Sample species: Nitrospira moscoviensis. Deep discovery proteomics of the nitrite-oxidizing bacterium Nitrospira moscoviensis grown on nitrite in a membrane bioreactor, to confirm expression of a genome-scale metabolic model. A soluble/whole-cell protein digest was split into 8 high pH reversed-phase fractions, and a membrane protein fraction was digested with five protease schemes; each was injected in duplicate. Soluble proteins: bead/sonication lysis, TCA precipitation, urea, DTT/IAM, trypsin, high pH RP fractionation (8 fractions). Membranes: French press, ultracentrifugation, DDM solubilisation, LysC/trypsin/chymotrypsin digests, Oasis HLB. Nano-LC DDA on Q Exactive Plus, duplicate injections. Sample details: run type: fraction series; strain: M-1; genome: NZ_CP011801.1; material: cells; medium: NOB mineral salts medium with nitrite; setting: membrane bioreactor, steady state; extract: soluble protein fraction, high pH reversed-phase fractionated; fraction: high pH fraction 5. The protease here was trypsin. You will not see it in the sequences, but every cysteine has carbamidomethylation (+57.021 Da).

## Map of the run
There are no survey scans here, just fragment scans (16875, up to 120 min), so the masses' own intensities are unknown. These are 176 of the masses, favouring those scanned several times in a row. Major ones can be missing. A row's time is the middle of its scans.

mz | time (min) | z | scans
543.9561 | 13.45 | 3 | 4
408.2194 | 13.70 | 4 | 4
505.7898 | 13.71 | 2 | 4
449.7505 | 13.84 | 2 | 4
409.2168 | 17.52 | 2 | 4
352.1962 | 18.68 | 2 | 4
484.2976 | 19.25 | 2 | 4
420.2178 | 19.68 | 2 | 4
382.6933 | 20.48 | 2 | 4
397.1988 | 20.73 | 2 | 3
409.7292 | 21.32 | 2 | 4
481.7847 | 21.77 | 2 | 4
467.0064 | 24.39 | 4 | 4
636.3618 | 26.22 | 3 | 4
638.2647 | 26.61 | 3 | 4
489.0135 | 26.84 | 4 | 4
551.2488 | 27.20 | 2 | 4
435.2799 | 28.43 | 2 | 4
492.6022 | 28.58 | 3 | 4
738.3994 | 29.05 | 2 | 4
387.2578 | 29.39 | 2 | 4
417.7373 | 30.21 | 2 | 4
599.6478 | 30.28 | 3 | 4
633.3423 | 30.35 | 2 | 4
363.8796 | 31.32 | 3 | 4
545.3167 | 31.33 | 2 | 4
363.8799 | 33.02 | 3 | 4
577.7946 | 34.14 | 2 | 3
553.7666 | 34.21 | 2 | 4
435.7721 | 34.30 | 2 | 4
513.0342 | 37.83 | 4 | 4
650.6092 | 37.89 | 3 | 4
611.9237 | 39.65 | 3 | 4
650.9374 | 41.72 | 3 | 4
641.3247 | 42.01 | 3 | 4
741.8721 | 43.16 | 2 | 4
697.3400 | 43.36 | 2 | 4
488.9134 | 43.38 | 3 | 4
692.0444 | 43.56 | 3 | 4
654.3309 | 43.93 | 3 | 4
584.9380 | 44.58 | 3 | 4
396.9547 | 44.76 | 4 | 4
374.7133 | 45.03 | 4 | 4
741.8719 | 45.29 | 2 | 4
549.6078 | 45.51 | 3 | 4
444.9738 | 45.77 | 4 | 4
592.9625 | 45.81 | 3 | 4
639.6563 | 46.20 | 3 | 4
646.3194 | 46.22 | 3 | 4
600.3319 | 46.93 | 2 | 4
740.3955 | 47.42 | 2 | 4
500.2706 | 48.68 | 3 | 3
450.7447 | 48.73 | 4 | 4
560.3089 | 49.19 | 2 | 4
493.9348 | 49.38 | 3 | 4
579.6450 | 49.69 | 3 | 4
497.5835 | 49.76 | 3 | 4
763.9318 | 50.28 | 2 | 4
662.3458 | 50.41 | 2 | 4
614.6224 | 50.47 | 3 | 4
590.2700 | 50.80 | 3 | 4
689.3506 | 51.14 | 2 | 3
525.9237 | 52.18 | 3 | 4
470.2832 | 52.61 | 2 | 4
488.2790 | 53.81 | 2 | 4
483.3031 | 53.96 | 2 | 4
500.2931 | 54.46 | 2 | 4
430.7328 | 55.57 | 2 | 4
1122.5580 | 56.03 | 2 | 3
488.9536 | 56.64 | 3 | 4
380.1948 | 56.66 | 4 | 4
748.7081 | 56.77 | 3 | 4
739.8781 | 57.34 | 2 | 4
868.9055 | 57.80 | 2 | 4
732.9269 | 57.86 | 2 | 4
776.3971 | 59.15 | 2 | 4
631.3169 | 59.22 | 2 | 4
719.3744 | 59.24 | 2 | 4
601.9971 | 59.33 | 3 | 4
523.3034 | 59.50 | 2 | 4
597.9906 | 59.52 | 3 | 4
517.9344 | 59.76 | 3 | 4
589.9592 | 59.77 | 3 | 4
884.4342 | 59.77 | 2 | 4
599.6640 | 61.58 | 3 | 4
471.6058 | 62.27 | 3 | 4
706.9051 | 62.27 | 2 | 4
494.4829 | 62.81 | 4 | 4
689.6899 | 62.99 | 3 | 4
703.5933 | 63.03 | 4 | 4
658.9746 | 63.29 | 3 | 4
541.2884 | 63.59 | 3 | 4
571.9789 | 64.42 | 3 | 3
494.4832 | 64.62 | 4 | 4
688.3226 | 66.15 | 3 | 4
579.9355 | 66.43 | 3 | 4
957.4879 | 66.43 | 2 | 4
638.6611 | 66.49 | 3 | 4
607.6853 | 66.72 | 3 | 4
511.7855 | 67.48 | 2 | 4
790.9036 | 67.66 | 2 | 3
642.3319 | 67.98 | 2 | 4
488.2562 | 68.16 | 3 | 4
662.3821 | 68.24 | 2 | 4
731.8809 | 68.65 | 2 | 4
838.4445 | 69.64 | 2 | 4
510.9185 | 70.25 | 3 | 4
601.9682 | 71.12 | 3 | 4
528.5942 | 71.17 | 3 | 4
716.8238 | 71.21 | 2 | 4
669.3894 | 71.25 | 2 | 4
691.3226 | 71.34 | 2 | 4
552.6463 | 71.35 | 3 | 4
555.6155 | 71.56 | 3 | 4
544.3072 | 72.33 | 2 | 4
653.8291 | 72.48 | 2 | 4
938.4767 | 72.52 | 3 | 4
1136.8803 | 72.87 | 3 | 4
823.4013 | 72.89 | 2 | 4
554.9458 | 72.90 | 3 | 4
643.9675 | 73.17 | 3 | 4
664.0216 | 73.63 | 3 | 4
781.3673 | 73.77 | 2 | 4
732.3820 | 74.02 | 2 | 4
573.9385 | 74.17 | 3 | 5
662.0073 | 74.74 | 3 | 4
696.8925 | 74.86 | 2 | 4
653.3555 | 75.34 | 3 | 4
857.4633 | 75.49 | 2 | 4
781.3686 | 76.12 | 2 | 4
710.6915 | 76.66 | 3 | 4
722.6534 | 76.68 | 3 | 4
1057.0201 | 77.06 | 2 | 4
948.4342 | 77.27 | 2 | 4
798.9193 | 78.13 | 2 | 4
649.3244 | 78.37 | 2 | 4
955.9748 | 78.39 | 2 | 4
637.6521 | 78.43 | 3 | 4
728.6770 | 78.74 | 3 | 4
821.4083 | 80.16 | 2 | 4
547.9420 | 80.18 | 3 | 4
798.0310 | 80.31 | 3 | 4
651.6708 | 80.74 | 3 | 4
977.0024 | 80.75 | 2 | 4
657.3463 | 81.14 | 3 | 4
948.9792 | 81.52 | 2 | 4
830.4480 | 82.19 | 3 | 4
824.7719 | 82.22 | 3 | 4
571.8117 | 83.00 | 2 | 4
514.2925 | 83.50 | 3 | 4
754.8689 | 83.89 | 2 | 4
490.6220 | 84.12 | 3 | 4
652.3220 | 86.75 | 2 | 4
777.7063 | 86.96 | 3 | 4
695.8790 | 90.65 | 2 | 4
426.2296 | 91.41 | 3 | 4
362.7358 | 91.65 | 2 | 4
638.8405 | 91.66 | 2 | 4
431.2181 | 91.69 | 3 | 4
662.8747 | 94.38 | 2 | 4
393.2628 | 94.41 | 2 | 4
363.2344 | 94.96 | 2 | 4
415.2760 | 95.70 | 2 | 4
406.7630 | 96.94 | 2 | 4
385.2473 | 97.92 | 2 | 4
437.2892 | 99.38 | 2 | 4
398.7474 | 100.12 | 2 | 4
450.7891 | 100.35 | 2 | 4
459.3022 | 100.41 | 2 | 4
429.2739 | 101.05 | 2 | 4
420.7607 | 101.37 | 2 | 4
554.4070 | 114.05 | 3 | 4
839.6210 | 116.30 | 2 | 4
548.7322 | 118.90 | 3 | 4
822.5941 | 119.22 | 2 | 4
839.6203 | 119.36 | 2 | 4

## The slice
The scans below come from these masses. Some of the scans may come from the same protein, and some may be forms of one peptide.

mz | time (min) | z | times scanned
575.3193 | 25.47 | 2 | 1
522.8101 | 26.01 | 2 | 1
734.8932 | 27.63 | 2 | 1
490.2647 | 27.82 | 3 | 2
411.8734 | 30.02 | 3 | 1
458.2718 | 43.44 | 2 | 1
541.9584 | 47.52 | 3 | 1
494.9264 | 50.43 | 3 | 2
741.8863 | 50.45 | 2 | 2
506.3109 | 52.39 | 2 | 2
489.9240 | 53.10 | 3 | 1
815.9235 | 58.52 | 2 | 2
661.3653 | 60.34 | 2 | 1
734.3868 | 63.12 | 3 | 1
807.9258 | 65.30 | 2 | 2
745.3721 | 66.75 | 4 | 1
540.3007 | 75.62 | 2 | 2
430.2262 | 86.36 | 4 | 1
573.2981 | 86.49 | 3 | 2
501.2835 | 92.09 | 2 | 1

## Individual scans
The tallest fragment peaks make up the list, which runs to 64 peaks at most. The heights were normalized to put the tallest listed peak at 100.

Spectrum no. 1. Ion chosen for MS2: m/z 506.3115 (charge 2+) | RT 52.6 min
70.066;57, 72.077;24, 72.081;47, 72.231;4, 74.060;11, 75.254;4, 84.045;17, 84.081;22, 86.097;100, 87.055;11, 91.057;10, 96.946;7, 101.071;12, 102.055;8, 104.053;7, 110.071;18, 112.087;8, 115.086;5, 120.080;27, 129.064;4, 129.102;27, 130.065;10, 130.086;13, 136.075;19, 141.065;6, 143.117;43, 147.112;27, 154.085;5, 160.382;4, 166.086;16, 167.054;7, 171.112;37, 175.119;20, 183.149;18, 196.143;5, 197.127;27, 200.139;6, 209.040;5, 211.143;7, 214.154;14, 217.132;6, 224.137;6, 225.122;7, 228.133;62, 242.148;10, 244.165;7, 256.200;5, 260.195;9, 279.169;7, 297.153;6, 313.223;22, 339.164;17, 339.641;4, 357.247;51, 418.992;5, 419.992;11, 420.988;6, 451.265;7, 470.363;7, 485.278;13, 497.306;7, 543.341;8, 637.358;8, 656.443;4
Fragment ions:
ion	m/z
y1	147.11
y2	260.20
y3	357.25
y5	543.34
b2	242.15
y1-H2O	129.10
y1-NH3	130.09
b2-H2O	224.14
b2-NH3	225.12
b3-NH3	339.16
b4-H2O	451.27
b6-H2O	637.36
a1	101.07
a2	214.15
parent-H2O++	497.31
Imm-P	70.07
Imm-V	72.08
Imm-Q-NH3	84.05
Imm-K-NH3	84.08
Imm-L/I	86.10
Imm-N	87.06
Peptide call: QLNLSVPLK (prob. 0.99)
From: DNA polymerase I (polA, A0A0K2GIU7)

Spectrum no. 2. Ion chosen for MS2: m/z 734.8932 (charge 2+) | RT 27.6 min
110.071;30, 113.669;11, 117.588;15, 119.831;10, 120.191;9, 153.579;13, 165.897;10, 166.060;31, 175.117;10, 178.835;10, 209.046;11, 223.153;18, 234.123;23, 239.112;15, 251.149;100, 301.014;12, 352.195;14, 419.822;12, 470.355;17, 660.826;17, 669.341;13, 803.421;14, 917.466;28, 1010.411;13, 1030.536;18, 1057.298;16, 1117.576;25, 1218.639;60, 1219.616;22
Fragment ions:
ion	m/z
y1	175.12
y8	803.42
y9	917.47
y10	1030.54
y11	1117.58
y12	1218.64
b2	251.15
b3	352.20
y13-H2O++	669.34
b12-H2O	1219.62
a2	223.15
internal HT	239.11
Imm-H	110.07
Peptide call: LHTSLNQTVAATGR (prob. 0.90)
From: DNA polymerase I (polA, A0A0K2GIU7)

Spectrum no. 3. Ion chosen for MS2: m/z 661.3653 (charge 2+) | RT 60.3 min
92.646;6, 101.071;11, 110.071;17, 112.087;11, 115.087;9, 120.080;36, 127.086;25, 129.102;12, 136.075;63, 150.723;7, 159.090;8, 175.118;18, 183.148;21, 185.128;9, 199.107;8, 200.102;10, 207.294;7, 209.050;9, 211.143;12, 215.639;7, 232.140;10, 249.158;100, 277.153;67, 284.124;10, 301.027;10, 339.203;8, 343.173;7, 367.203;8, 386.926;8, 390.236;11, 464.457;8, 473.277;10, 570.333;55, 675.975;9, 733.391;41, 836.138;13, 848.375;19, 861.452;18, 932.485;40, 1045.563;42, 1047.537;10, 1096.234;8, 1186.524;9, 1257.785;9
Fragment ions:
ion	m/z
y1	175.12
y2	232.14
y4	473.28
y5	570.33
y6	733.39
y6++	367.20
y7	861.45
y8	932.49
y9	1045.56
b2	277.15
b3	390.24
y3-NH3	343.17
a2	249.16
internal PL-CO	183.15
internal LA	185.13
internal AQ	200.10
internal PL	211.14
internal PLQ	339.20
Imm-Q	101.07
Imm-R-NH3	112.09
Imm-Y	136.08
Peptide call: YILAQYPLQGR (prob. 0.99)
From: Mercuric transport protein MerT (NITMOv2_1562, A0A0K2GBM5)

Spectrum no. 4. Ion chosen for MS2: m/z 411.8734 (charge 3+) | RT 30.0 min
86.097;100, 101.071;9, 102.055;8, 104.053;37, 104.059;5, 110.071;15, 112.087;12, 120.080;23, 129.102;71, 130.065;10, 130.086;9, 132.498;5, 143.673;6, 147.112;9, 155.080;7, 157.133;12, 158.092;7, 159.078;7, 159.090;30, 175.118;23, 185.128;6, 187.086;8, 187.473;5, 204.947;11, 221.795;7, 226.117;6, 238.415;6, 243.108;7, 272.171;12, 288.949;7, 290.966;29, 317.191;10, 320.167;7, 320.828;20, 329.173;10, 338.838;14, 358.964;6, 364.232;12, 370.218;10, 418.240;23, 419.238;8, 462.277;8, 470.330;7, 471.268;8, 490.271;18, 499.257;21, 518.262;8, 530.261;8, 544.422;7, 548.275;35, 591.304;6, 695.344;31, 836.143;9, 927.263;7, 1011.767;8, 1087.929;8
Fragment ions:
ion	m/z
y1	175.12
y3	317.19
y4	418.24
b3	370.22
b4	499.26
y1-NH3	158.09
b2-NH3++	120.08
a4	471.27
Imm-E	102.06
Imm-M	104.05
Imm-R-NH3	112.09
Imm-W	159.09
Peptide call: RVNEWMTAAR (prob. 0.95)
From: Protein argonaute (NITMOv2_3729, A0A0K2GGQ5)

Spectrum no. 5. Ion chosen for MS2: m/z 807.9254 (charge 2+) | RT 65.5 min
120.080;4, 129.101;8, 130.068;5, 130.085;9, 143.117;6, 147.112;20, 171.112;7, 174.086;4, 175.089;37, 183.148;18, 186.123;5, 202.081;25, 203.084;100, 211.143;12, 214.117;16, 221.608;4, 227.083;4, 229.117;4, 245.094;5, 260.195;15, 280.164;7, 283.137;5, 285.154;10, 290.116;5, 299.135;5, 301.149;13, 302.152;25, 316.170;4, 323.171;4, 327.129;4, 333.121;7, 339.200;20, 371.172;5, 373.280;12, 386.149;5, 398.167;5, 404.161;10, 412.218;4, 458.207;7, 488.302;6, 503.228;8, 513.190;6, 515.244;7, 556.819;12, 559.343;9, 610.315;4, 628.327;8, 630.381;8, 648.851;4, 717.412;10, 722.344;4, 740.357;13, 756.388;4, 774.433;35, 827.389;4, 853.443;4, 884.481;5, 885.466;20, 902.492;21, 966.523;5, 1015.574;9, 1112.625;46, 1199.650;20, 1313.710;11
Fragment ions:
ion	m/z
y1	147.11
y2	260.20
y3	373.28
y4	488.30
y5	559.34
y6	630.38
y7	717.41
y8	774.43
y9	902.49
y10	1015.57
y11	1112.63
y11++	556.82
y12	1199.65
y13	1313.71
b2	203.08
b3	302.15
b5	503.23
y1-H2O	129.10
y1-NH3	130.09
y9-H2O	884.48
y9-NH3	885.47
a2	175.09
internal AV-CO	143.12
internal AV	171.11
internal NS-CO	174.09
internal PI-CO	183.15
internal VN-CO	186.12
internal NS	202.08
internal PI	211.14
internal VN	214.12
internal DL	229.12
internal VNS-H2O	283.14
internal AVN	285.15
internal NSP	299.14
internal VNS	301.15
internal PIQ	339.20
internal NSPI	412.22
Peptide call: MAVNSPIQGSAADLIK (prob. 0.99)
From: DNA polymerase I (polA, A0A0K2GIU7)

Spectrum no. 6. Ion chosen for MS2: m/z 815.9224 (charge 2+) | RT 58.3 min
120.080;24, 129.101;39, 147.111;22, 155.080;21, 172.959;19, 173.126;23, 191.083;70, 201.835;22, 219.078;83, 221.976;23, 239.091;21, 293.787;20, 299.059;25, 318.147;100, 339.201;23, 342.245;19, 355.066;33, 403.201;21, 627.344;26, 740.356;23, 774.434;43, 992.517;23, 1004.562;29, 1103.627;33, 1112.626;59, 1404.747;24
Compared with scan 5, the neutral mass is about 15.99 Da heavier. The peaks in common include that scan's y1, y8 and y11. Moved by the same mass: scan 5's b2 to 219.08, b3 to 318.15.
Fragment ions:
ion	m/z
y1	147.11
y8	774.43
y11	1112.63
b2	219.08
b3	318.15
y1-H2O	129.10
b2-CH4SO	155.08
a2	191.08
internal PIQ	339.20
Peptide call: M[Oxidation]AVNSPIQGSAADLIK (prob. 0.90)
From: DNA polymerase I (polA, A0A0K2GIU7)

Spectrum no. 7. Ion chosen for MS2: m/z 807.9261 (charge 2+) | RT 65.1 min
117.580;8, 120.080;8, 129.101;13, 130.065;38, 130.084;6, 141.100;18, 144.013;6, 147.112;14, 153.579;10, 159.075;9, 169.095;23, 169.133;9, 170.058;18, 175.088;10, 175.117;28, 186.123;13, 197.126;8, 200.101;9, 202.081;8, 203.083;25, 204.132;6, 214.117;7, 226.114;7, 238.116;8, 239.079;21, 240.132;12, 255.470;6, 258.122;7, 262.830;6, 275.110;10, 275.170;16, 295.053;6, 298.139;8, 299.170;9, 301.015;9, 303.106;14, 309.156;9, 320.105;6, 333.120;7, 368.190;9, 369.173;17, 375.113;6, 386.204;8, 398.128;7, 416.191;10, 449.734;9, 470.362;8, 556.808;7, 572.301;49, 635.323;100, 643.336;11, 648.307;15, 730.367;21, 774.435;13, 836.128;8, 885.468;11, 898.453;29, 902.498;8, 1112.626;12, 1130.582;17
Same precursor as scan 5 and at about the same time. Shared peaks include that scan's b2, y1, y8, y9, y11 and y11++.
Fragment ions:
ion	m/z
y1	147.11
y8	774.44
y9	902.50
y11	1112.63
y11++	556.81
b2	203.08
b4	416.19
b9	898.45
y1-H2O	129.10
y1-NH3	130.08
y9-NH3	885.47
a2	175.09
Peptide call: MAVNSPIQGSAADLIK (prob. 0.90)
From: DNA polymerase I (polA, A0A0K2GIU7)

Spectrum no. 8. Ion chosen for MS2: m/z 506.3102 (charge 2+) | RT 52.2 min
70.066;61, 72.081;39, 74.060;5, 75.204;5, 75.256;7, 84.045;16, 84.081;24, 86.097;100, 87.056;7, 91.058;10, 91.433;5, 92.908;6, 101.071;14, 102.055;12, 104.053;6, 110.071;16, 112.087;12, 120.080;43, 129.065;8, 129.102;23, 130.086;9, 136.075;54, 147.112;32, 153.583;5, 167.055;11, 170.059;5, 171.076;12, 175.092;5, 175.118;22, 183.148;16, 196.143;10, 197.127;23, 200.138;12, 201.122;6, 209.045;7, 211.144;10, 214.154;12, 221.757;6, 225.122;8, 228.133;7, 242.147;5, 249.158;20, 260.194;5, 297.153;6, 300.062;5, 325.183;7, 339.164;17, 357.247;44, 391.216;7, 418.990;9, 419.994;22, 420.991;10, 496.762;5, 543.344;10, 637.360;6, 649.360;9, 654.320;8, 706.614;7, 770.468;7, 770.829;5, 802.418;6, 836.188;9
The same precursor as scan 1 and at about the same time. Recurring here: that scan's b2, y1, y2, y3 and y5.
Fragment ions:
ion	m/z
y1	147.11
y2	260.19
y3	357.25
y5	543.34
y7	770.47
b2	242.15
y1-H2O	129.10
y1-NH3	130.09
b2-NH3	225.12
b3-NH3	339.16
b6-H2O	637.36
a1	101.07
a2	214.15
internal PL-CO	183.15
internal VP	197.13
internal LN-CO	200.14
internal LS	201.12
internal PL	211.14
internal LN	228.13
Imm-P	70.07
Imm-V	72.08
Imm-Q-NH3	84.05
Imm-K-NH3	84.08
Imm-L/I	86.10
Imm-N	87.06
Peptide call: QLNLSVPLK (prob. 0.99)
From: DNA polymerase I (polA, A0A0K2GIU7)

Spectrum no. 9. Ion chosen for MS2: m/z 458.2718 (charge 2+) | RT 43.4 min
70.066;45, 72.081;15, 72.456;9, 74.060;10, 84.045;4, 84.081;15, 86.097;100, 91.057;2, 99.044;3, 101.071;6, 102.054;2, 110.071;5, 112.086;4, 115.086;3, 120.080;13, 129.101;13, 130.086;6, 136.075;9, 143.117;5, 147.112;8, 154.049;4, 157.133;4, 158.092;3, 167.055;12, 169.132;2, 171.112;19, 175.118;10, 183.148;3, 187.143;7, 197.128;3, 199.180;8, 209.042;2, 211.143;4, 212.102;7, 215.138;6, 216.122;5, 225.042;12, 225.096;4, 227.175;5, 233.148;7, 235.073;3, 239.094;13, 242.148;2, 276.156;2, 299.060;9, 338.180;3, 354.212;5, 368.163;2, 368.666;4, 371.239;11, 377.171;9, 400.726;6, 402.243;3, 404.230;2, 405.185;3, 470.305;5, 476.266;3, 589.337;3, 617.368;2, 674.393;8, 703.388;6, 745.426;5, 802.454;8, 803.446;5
Fragment ions:
ion	m/z
y1	175.12
y3	371.24
y4	470.31
y5	617.37
y6	674.39
y7	745.43
y8	802.45
b2	171.11
b3	242.15
y1-NH3	158.09
y3-NH3	354.21
a2	143.12
internal VP-CO	169.13
internal VP	197.13
Imm-P	70.07
Imm-V	72.08
Imm-L/I	86.10
Imm-R-NH3	112.09
Imm-F	120.08
Peptide call: LGAGFVPVR (prob. 0.99)
From: Adenine phosphoribosyltransferase (apt, A0A0K2G9E4)

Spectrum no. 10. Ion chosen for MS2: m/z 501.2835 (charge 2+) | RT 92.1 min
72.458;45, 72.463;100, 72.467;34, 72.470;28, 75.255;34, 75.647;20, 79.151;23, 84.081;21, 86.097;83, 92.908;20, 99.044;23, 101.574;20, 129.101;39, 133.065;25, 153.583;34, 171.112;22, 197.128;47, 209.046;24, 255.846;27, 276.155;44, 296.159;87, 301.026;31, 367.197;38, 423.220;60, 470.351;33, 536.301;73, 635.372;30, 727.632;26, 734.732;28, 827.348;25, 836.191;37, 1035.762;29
Fragment ions:
ion	m/z
y2	276.16
y3	423.22
y4	536.30
y5	635.37
b3	296.16
b4	367.20
y1-H2O	129.10
a2	197.13
Imm-K-NH3	84.08
Imm-L/I	86.10
Peptide call: [Gln->pyro-Glu]-QLAAVLFEK (prob. 0.99)
From: DNA polymerase I (polA, A0A0K2GIU7)

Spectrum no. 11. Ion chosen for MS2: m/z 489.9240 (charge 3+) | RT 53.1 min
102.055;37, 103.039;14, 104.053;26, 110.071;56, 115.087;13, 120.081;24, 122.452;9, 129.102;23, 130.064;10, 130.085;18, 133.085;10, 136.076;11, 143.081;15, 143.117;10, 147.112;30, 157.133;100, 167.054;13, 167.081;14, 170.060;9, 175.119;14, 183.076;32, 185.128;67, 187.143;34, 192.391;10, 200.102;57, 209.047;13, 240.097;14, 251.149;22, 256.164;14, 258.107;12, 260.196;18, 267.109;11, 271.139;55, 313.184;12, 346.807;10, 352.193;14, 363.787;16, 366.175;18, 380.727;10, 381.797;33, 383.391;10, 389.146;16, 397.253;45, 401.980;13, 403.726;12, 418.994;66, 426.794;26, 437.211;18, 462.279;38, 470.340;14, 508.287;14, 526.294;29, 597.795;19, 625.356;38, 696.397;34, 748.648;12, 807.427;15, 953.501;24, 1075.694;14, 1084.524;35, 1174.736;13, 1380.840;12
Fragment ions:
ion	m/z
y1	147.11
y2	260.20
y3	397.25
y4	526.29
y5	625.36
y5++	313.18
y6	696.40
y8	953.50
b2	185.13
b3	256.16
y1-H2O	129.10
y1-NH3	130.09
y4-H2O	508.29
y7-NH3	807.43
y7-H2O++	403.73
y10-H2O++	597.80
a2	157.13
internal AAQ	271.14
internal VEH	366.18
internal QME	389.15
internal AVEH	437.21
Imm-E	102.06
Imm-M	104.05
Imm-H	110.07
Peptide call: LAAQMEQAVEHLK (prob. 0.99)
From: Ribosome-recycling factor (frr, A0A0K2GB51)

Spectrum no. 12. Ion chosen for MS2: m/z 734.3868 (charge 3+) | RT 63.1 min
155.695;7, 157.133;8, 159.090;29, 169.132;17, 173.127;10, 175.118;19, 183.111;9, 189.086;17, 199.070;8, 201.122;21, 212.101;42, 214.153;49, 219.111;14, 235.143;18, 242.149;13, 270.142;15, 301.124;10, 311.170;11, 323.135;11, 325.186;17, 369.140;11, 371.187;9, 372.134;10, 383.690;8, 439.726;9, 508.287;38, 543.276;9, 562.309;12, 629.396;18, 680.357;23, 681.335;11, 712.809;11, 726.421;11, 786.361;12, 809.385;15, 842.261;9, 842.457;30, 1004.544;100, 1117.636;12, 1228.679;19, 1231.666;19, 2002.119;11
Fragment ions:
ion	m/z
y1	175.12
y4	508.29
y9	1004.54
y10	1117.64
y11	1231.67
y15++	842.46
b2	201.12
b2-H2O	183.11
b3-H2O	270.14
b4-H2O	371.19
a2	173.13
internal PNL	325.19
Peptide call: LSSTEPNLQNIPVKGDYGLR (prob. 0.90)
From: DNA polymerase I (polA, A0A0K2GIU7)

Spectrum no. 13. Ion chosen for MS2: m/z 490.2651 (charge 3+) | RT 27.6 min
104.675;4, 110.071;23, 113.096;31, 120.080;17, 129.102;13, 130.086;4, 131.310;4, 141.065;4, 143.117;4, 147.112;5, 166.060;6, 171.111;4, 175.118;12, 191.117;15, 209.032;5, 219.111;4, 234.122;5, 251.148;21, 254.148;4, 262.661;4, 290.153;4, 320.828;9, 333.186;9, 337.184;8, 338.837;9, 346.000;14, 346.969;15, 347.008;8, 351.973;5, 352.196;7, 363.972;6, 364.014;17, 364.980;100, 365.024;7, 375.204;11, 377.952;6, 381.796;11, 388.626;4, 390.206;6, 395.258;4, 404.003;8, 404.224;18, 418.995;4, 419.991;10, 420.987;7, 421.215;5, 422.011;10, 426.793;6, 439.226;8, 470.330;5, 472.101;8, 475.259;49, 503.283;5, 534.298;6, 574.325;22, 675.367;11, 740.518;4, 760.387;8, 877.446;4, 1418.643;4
The same neutral mass as scan 2, in a different charge state and at about the same time. The peaks in common include that scan's b2, b3 and y1.
Fragment ions:
ion	m/z
y1	175.12
y3	333.19
y4	404.22
y5	475.26
y6	574.33
y7	675.37
b2	251.15
b3	352.20
b4	439.23
b4-H2O	421.22
b5-H2O	534.30
b8-H2O	877.45
Imm-H	110.07
Peptide call: LHTSLNQTVAATGR (prob. 0.99)
From: DNA polymerase I (polA, A0A0K2GIU7)

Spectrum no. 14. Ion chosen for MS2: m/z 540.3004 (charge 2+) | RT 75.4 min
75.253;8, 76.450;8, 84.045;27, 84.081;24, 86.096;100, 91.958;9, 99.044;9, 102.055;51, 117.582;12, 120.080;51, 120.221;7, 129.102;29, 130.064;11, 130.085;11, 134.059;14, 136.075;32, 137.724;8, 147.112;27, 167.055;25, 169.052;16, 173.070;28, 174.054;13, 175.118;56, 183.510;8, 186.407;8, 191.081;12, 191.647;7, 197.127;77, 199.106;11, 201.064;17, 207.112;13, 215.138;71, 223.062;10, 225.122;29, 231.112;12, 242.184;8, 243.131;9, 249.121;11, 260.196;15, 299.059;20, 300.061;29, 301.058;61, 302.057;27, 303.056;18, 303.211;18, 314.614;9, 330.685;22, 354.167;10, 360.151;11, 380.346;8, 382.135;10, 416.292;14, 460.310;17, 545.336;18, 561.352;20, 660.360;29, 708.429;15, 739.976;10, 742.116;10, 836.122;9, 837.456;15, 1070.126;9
Fragment ions:
ion	m/z
y1	147.11
y2	260.20
y4	460.31
y5	561.35
y6	708.43
y7	837.46
b2	243.13
y1-H2O	129.10
y1-NH3	130.09
y2-H2O	242.18
b2-H2O	225.12
b3-H2O	354.17
a1	102.06
a2	215.14
Imm-E-H2O	84.05
Imm-K-NH3	84.08
Imm-L/I	86.10
Imm-F	120.08
Peptide call: ELEFTSLLK (prob. 0.99)
From: DNA polymerase I (polA, A0A0K2GIU7)

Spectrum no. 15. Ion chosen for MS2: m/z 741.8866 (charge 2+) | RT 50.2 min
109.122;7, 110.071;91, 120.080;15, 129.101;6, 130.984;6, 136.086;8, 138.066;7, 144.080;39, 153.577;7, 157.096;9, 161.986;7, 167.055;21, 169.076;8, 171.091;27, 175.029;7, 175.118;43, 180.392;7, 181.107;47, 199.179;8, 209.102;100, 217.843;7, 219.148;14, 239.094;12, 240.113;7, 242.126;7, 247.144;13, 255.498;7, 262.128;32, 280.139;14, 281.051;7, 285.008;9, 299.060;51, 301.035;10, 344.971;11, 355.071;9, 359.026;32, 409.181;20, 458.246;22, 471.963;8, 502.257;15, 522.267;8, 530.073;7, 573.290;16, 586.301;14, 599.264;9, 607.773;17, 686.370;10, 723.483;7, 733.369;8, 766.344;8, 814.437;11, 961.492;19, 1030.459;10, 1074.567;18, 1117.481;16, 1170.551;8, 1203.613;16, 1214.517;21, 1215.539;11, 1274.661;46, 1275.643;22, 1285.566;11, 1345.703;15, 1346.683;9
Fragment ions:
ion	m/z
y1	175.12
y4	502.26
y5	573.29
y6	686.37
y7	814.44
y8	961.49
y10	1203.61
y11	1274.66
y12	1345.70
b2	209.10
b3	280.14
b4	409.18
b5	522.27
b3-H2O	262.13
a2	181.11
parent-NH3++	733.37
Imm-H	110.07
Imm-F	120.08
Peptide call: HAAELFQLAPTER (prob. 0.99)
From: HIT domain-containing protein (NITMOv2_0795, A0A0K2G8G5)

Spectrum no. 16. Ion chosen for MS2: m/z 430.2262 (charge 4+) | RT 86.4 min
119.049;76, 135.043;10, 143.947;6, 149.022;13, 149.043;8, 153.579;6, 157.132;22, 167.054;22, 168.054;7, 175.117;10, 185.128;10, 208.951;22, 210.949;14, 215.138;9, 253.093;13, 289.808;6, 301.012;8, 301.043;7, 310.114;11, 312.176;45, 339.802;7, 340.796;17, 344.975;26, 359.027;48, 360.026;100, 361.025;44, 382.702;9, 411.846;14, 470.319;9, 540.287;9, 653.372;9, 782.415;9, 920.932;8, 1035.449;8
Fragment ions:
ion	m/z
y1	175.12
y2	312.18
y4	540.29
y5	653.37
y6	782.42
b2	253.09
b3	310.11
y6-H2O++	382.70
Peptide call: DHGLDTLALELLDHR (prob. 0.99)
From: DNA polymerase I (polA, A0A0K2GIU7)

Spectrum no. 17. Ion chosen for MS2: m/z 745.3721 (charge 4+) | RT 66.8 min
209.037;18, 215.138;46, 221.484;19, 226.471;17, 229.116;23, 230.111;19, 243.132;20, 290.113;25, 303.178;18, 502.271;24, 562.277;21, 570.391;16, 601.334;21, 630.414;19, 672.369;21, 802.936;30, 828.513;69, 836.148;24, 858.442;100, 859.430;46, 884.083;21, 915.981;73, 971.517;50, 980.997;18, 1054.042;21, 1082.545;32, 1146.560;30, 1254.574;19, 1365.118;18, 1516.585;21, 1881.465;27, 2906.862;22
Fragment ions:
ion	m/z
y5	562.28
y15++	802.94
y17++	915.98
y19++	1054.04
y20++	1082.55
y22++	1146.56
y25+++	884.08
b2	215.14
y16-H2O++	858.44
y18-H2O++	971.52
internal IE	243.13
Peptide call: LTIEDNGAGFEPEKRPVAGYGLTNMAAR isolated at M+1 (prob. 0.80); or LTIEDN[Deamidated]GAGFEPEKRPVAGYGLTNMAAR (prob. 0.10)
A deamidated peptide is hard to tell from a heavier isotope of the unmodified one.
From: histidine kinase (NITMOv2_0515, A0A0K2G7L0)

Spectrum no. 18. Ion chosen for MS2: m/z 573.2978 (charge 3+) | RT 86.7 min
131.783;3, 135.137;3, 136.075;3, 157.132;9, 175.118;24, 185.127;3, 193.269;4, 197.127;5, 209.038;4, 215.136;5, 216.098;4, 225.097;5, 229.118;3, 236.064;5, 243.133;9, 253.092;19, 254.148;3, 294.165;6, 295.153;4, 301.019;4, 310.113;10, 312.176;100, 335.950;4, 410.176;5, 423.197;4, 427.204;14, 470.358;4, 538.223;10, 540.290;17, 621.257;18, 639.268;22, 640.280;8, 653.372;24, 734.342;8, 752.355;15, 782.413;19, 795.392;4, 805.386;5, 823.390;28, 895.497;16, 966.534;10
The same neutral mass as scan 16, at another charge and at about the same time. The peaks in common include that scan's b2, b3, y1, y2, y4, y5 and y6.
Fragment ions:
ion	m/z
y1	175.12
y2	312.18
y3	427.20
y4	540.29
y5	653.37
y6	782.41
y7	895.50
y8	966.53
b2	253.09
b3	310.11
b4	423.20
b5	538.22
b6	639.27
b7	752.36
b8	823.39
y2-H2O	294.17
y2-NH3	295.15
y3-NH3	410.18
b6-H2O	621.26
b7-H2O	734.34
b8-H2O	805.39
a2	225.10
a8	795.39
internal LA-CO	157.13
internal LA	185.13
internal TL-H2O	197.13
internal TL	215.14
internal LD	229.12
internal LE	243.13
Peptide call: DHGLDTLALELLDHR (prob. 0.99)
From: DNA polymerase I (polA, A0A0K2GIU7)

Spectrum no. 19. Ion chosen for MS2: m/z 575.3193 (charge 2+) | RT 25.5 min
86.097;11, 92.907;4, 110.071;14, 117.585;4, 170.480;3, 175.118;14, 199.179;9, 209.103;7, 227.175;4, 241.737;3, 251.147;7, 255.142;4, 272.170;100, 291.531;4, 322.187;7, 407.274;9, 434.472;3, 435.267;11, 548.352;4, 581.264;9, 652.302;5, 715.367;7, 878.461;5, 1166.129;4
Fragment ions:
ion	m/z
y1	175.12
y2	272.17
y6	715.37
b2	227.18
b4	435.27
b5	548.35
b8	878.46
y2-NH3	255.14
a2	199.18
a4	407.27
internal AH	209.10
internal HL	251.15
internal LAH	322.19
Imm-L/I	86.10
Imm-H	110.07
Peptide call: ILAHLSQDPR (prob. 0.99)
From: DNA polymerase I (polA, A0A0K2GIU7)

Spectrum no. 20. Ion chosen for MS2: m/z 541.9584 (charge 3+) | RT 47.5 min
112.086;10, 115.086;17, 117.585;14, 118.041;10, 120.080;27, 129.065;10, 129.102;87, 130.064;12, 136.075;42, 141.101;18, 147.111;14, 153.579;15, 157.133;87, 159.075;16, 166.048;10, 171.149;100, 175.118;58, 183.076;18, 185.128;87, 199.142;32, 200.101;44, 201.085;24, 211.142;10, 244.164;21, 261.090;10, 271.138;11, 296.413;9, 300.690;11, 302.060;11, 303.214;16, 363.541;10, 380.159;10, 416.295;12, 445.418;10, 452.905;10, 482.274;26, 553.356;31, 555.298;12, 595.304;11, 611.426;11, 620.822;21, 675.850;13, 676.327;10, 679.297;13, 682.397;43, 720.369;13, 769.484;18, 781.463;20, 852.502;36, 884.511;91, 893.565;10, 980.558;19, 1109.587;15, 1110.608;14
Against scan 11, the neutral mass is about 156.10 Da heavier. Recurring here: scan 11's b2. Moved by the same mass: scan 11's y1 to 303.21 (y2 here), y2 to 416.30 (y3 here), y3 to 553.36 (y4 here), y4 to 682.40 (y5 here), y5 to 781.46 (y6 here).
Fragment ions:
ion	m/z
y1	175.12
y2	303.21
y3	416.30
y4	553.36
y5	682.40
y6	781.46
y7	852.50
y8	980.56
y9	1109.59
y9++	555.30
y10++	620.82
y12++	720.37
b2	185.13
y8-NH3++	482.27
y11-H2O++	675.85
a2	157.13
internal AAQ	271.14
Imm-R-NH3	112.09
Peptide call: LAAQMEQAVEHLKR (prob. 0.99)
From: Ribosome-recycling factor (frr, A0A0K2GB51)

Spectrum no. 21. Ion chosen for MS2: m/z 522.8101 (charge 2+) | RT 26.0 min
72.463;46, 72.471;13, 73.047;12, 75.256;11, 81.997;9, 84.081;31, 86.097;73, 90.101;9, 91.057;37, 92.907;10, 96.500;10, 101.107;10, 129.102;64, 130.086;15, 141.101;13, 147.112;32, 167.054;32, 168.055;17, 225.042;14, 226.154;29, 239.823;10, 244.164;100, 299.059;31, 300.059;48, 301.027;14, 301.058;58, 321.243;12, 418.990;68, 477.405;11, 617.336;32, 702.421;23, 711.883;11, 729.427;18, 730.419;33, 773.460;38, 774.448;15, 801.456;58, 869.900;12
Fragment ions:
ion	m/z
y1	147.11
y2	244.16
b5	617.34
b6	730.42
b7	801.46
y1-H2O	129.10
y1-NH3	130.09
y2-H2O	226.15
a6	702.42
a7	773.46
Imm-K-NH3	84.08
Imm-L/I	86.10
Imm-K	101.11
Peptide call: IREAFIAPK (prob. 0.99)
From: DNA polymerase I (polA, A0A0K2GIU7)

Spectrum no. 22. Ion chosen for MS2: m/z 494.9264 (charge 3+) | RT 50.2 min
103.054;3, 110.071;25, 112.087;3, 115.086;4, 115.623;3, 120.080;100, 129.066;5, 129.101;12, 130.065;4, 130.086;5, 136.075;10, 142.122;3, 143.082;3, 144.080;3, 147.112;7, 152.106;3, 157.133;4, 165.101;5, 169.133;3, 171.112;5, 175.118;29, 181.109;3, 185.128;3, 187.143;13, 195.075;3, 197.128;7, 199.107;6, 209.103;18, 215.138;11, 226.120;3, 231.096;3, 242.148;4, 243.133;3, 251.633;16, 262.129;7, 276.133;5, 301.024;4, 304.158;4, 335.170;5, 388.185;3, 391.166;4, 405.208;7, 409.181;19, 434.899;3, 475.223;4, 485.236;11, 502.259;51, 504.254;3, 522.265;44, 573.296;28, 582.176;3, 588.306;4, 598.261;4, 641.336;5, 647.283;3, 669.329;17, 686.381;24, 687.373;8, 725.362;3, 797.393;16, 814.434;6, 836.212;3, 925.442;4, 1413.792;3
Same neutral mass as scan 15, at another charge and at about the same time. Recurring here: that scan's b2, b4, b5, y1, y4, y5, y6 and y7.
Fragment ions:
ion	m/z
y1	175.12
y2	304.16
y3	405.21
y4	502.26
y4++	251.63
y5	573.30
y6	686.38
y7	814.43
b2	209.10
b4	409.18
b5	522.27
b6	669.33
b6++	335.17
b7	797.39
y3-NH3	388.19
y4-NH3	485.24
b3-H2O	262.13
b4-H2O	391.17
b5-H2O	504.25
a2	181.11
a6	641.34
internal AA-CO	115.09
internal AA	143.08
internal LA-CO	157.13
internal PT-CO	171.11
internal LA	185.13
internal PT	199.11
internal EL-CO	215.14
internal TE	231.10
internal QL	242.15
internal EL	243.13
internal FQ	276.13
Imm-H	110.07
Imm-R-NH3	112.09
Imm-F	120.08
Peptide call: HAAELFQLAPTER (prob. 0.99)
From: HIT domain-containing protein (NITMOv2_0795, A0A0K2G8G5)

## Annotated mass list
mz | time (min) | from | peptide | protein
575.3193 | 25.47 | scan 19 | ILAHLSQDPR | polA
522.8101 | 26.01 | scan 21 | IREAFIAPK | polA
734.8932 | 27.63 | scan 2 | LHTSLNQTVAATGR | polA
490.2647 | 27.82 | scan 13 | LHTSLNQTVAATGR | polA
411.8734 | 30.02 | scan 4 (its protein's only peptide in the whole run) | RVNEWMTAAR | Protein argonaute (A0A0K2GGQ5) (rests on one peptide)
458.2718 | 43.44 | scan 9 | LGAGFVPVR | apt
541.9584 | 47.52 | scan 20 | LAAQMEQAVEHLKR | frr
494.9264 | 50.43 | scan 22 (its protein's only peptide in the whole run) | HAAELFQLAPTER | HIT domain-containing protein (A0A0K2G8G5) (rests on one peptide)
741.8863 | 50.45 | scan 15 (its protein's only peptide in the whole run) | HAAELFQLAPTER | HIT domain-containing protein (A0A0K2G8G5) (rests on one peptide)
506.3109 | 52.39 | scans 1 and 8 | QLNLSVPLK | polA
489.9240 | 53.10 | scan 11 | LAAQMEQAVEHLK | frr
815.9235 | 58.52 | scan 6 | M[Oxidation]AVNSPIQGSAADLIK | polA
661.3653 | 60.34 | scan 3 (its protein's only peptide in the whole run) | YILAQYPLQGR | Mercuric transport protein MerT (A0A0K2GBM5) (rests on one peptide)
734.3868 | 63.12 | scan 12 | LSSTEPNLQNIPVKGDYGLR | polA
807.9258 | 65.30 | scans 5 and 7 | MAVNSPIQGSAADLIK | polA
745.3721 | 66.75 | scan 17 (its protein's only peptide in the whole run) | LTIEDNGAGFEPEKRPVAGYGLTNMAAR isolated at M+1 (uncertain) | histidine kinase (A0A0K2G7L0) (rests on one peptide)
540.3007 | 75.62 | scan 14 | ELEFTSLLK | polA
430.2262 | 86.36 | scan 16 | DHGLDTLALELLDHR | polA
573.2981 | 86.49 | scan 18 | DHGLDTLALELLDHR | polA
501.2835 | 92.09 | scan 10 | [Gln->pyro-Glu]-QLAAVLFEK | polA

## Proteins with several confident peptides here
- Scans 1, 2, 5, 6, 7, 8, 10, 12, 13, 14, 16, 18, 19 and 21: 9 peptides of DNA polymerase I (polA, A0A0K2GIU7). These scans cover residues 270-278, 407-421, 532-540, 601-643, 659-668, 788-803 and 856-864 of its 878 residues.
- Scans 11 and 20: 2 peptides of Ribosome-recycling factor (frr, A0A0K2GB51). These scans cover residues 11-24 of its 187 residues.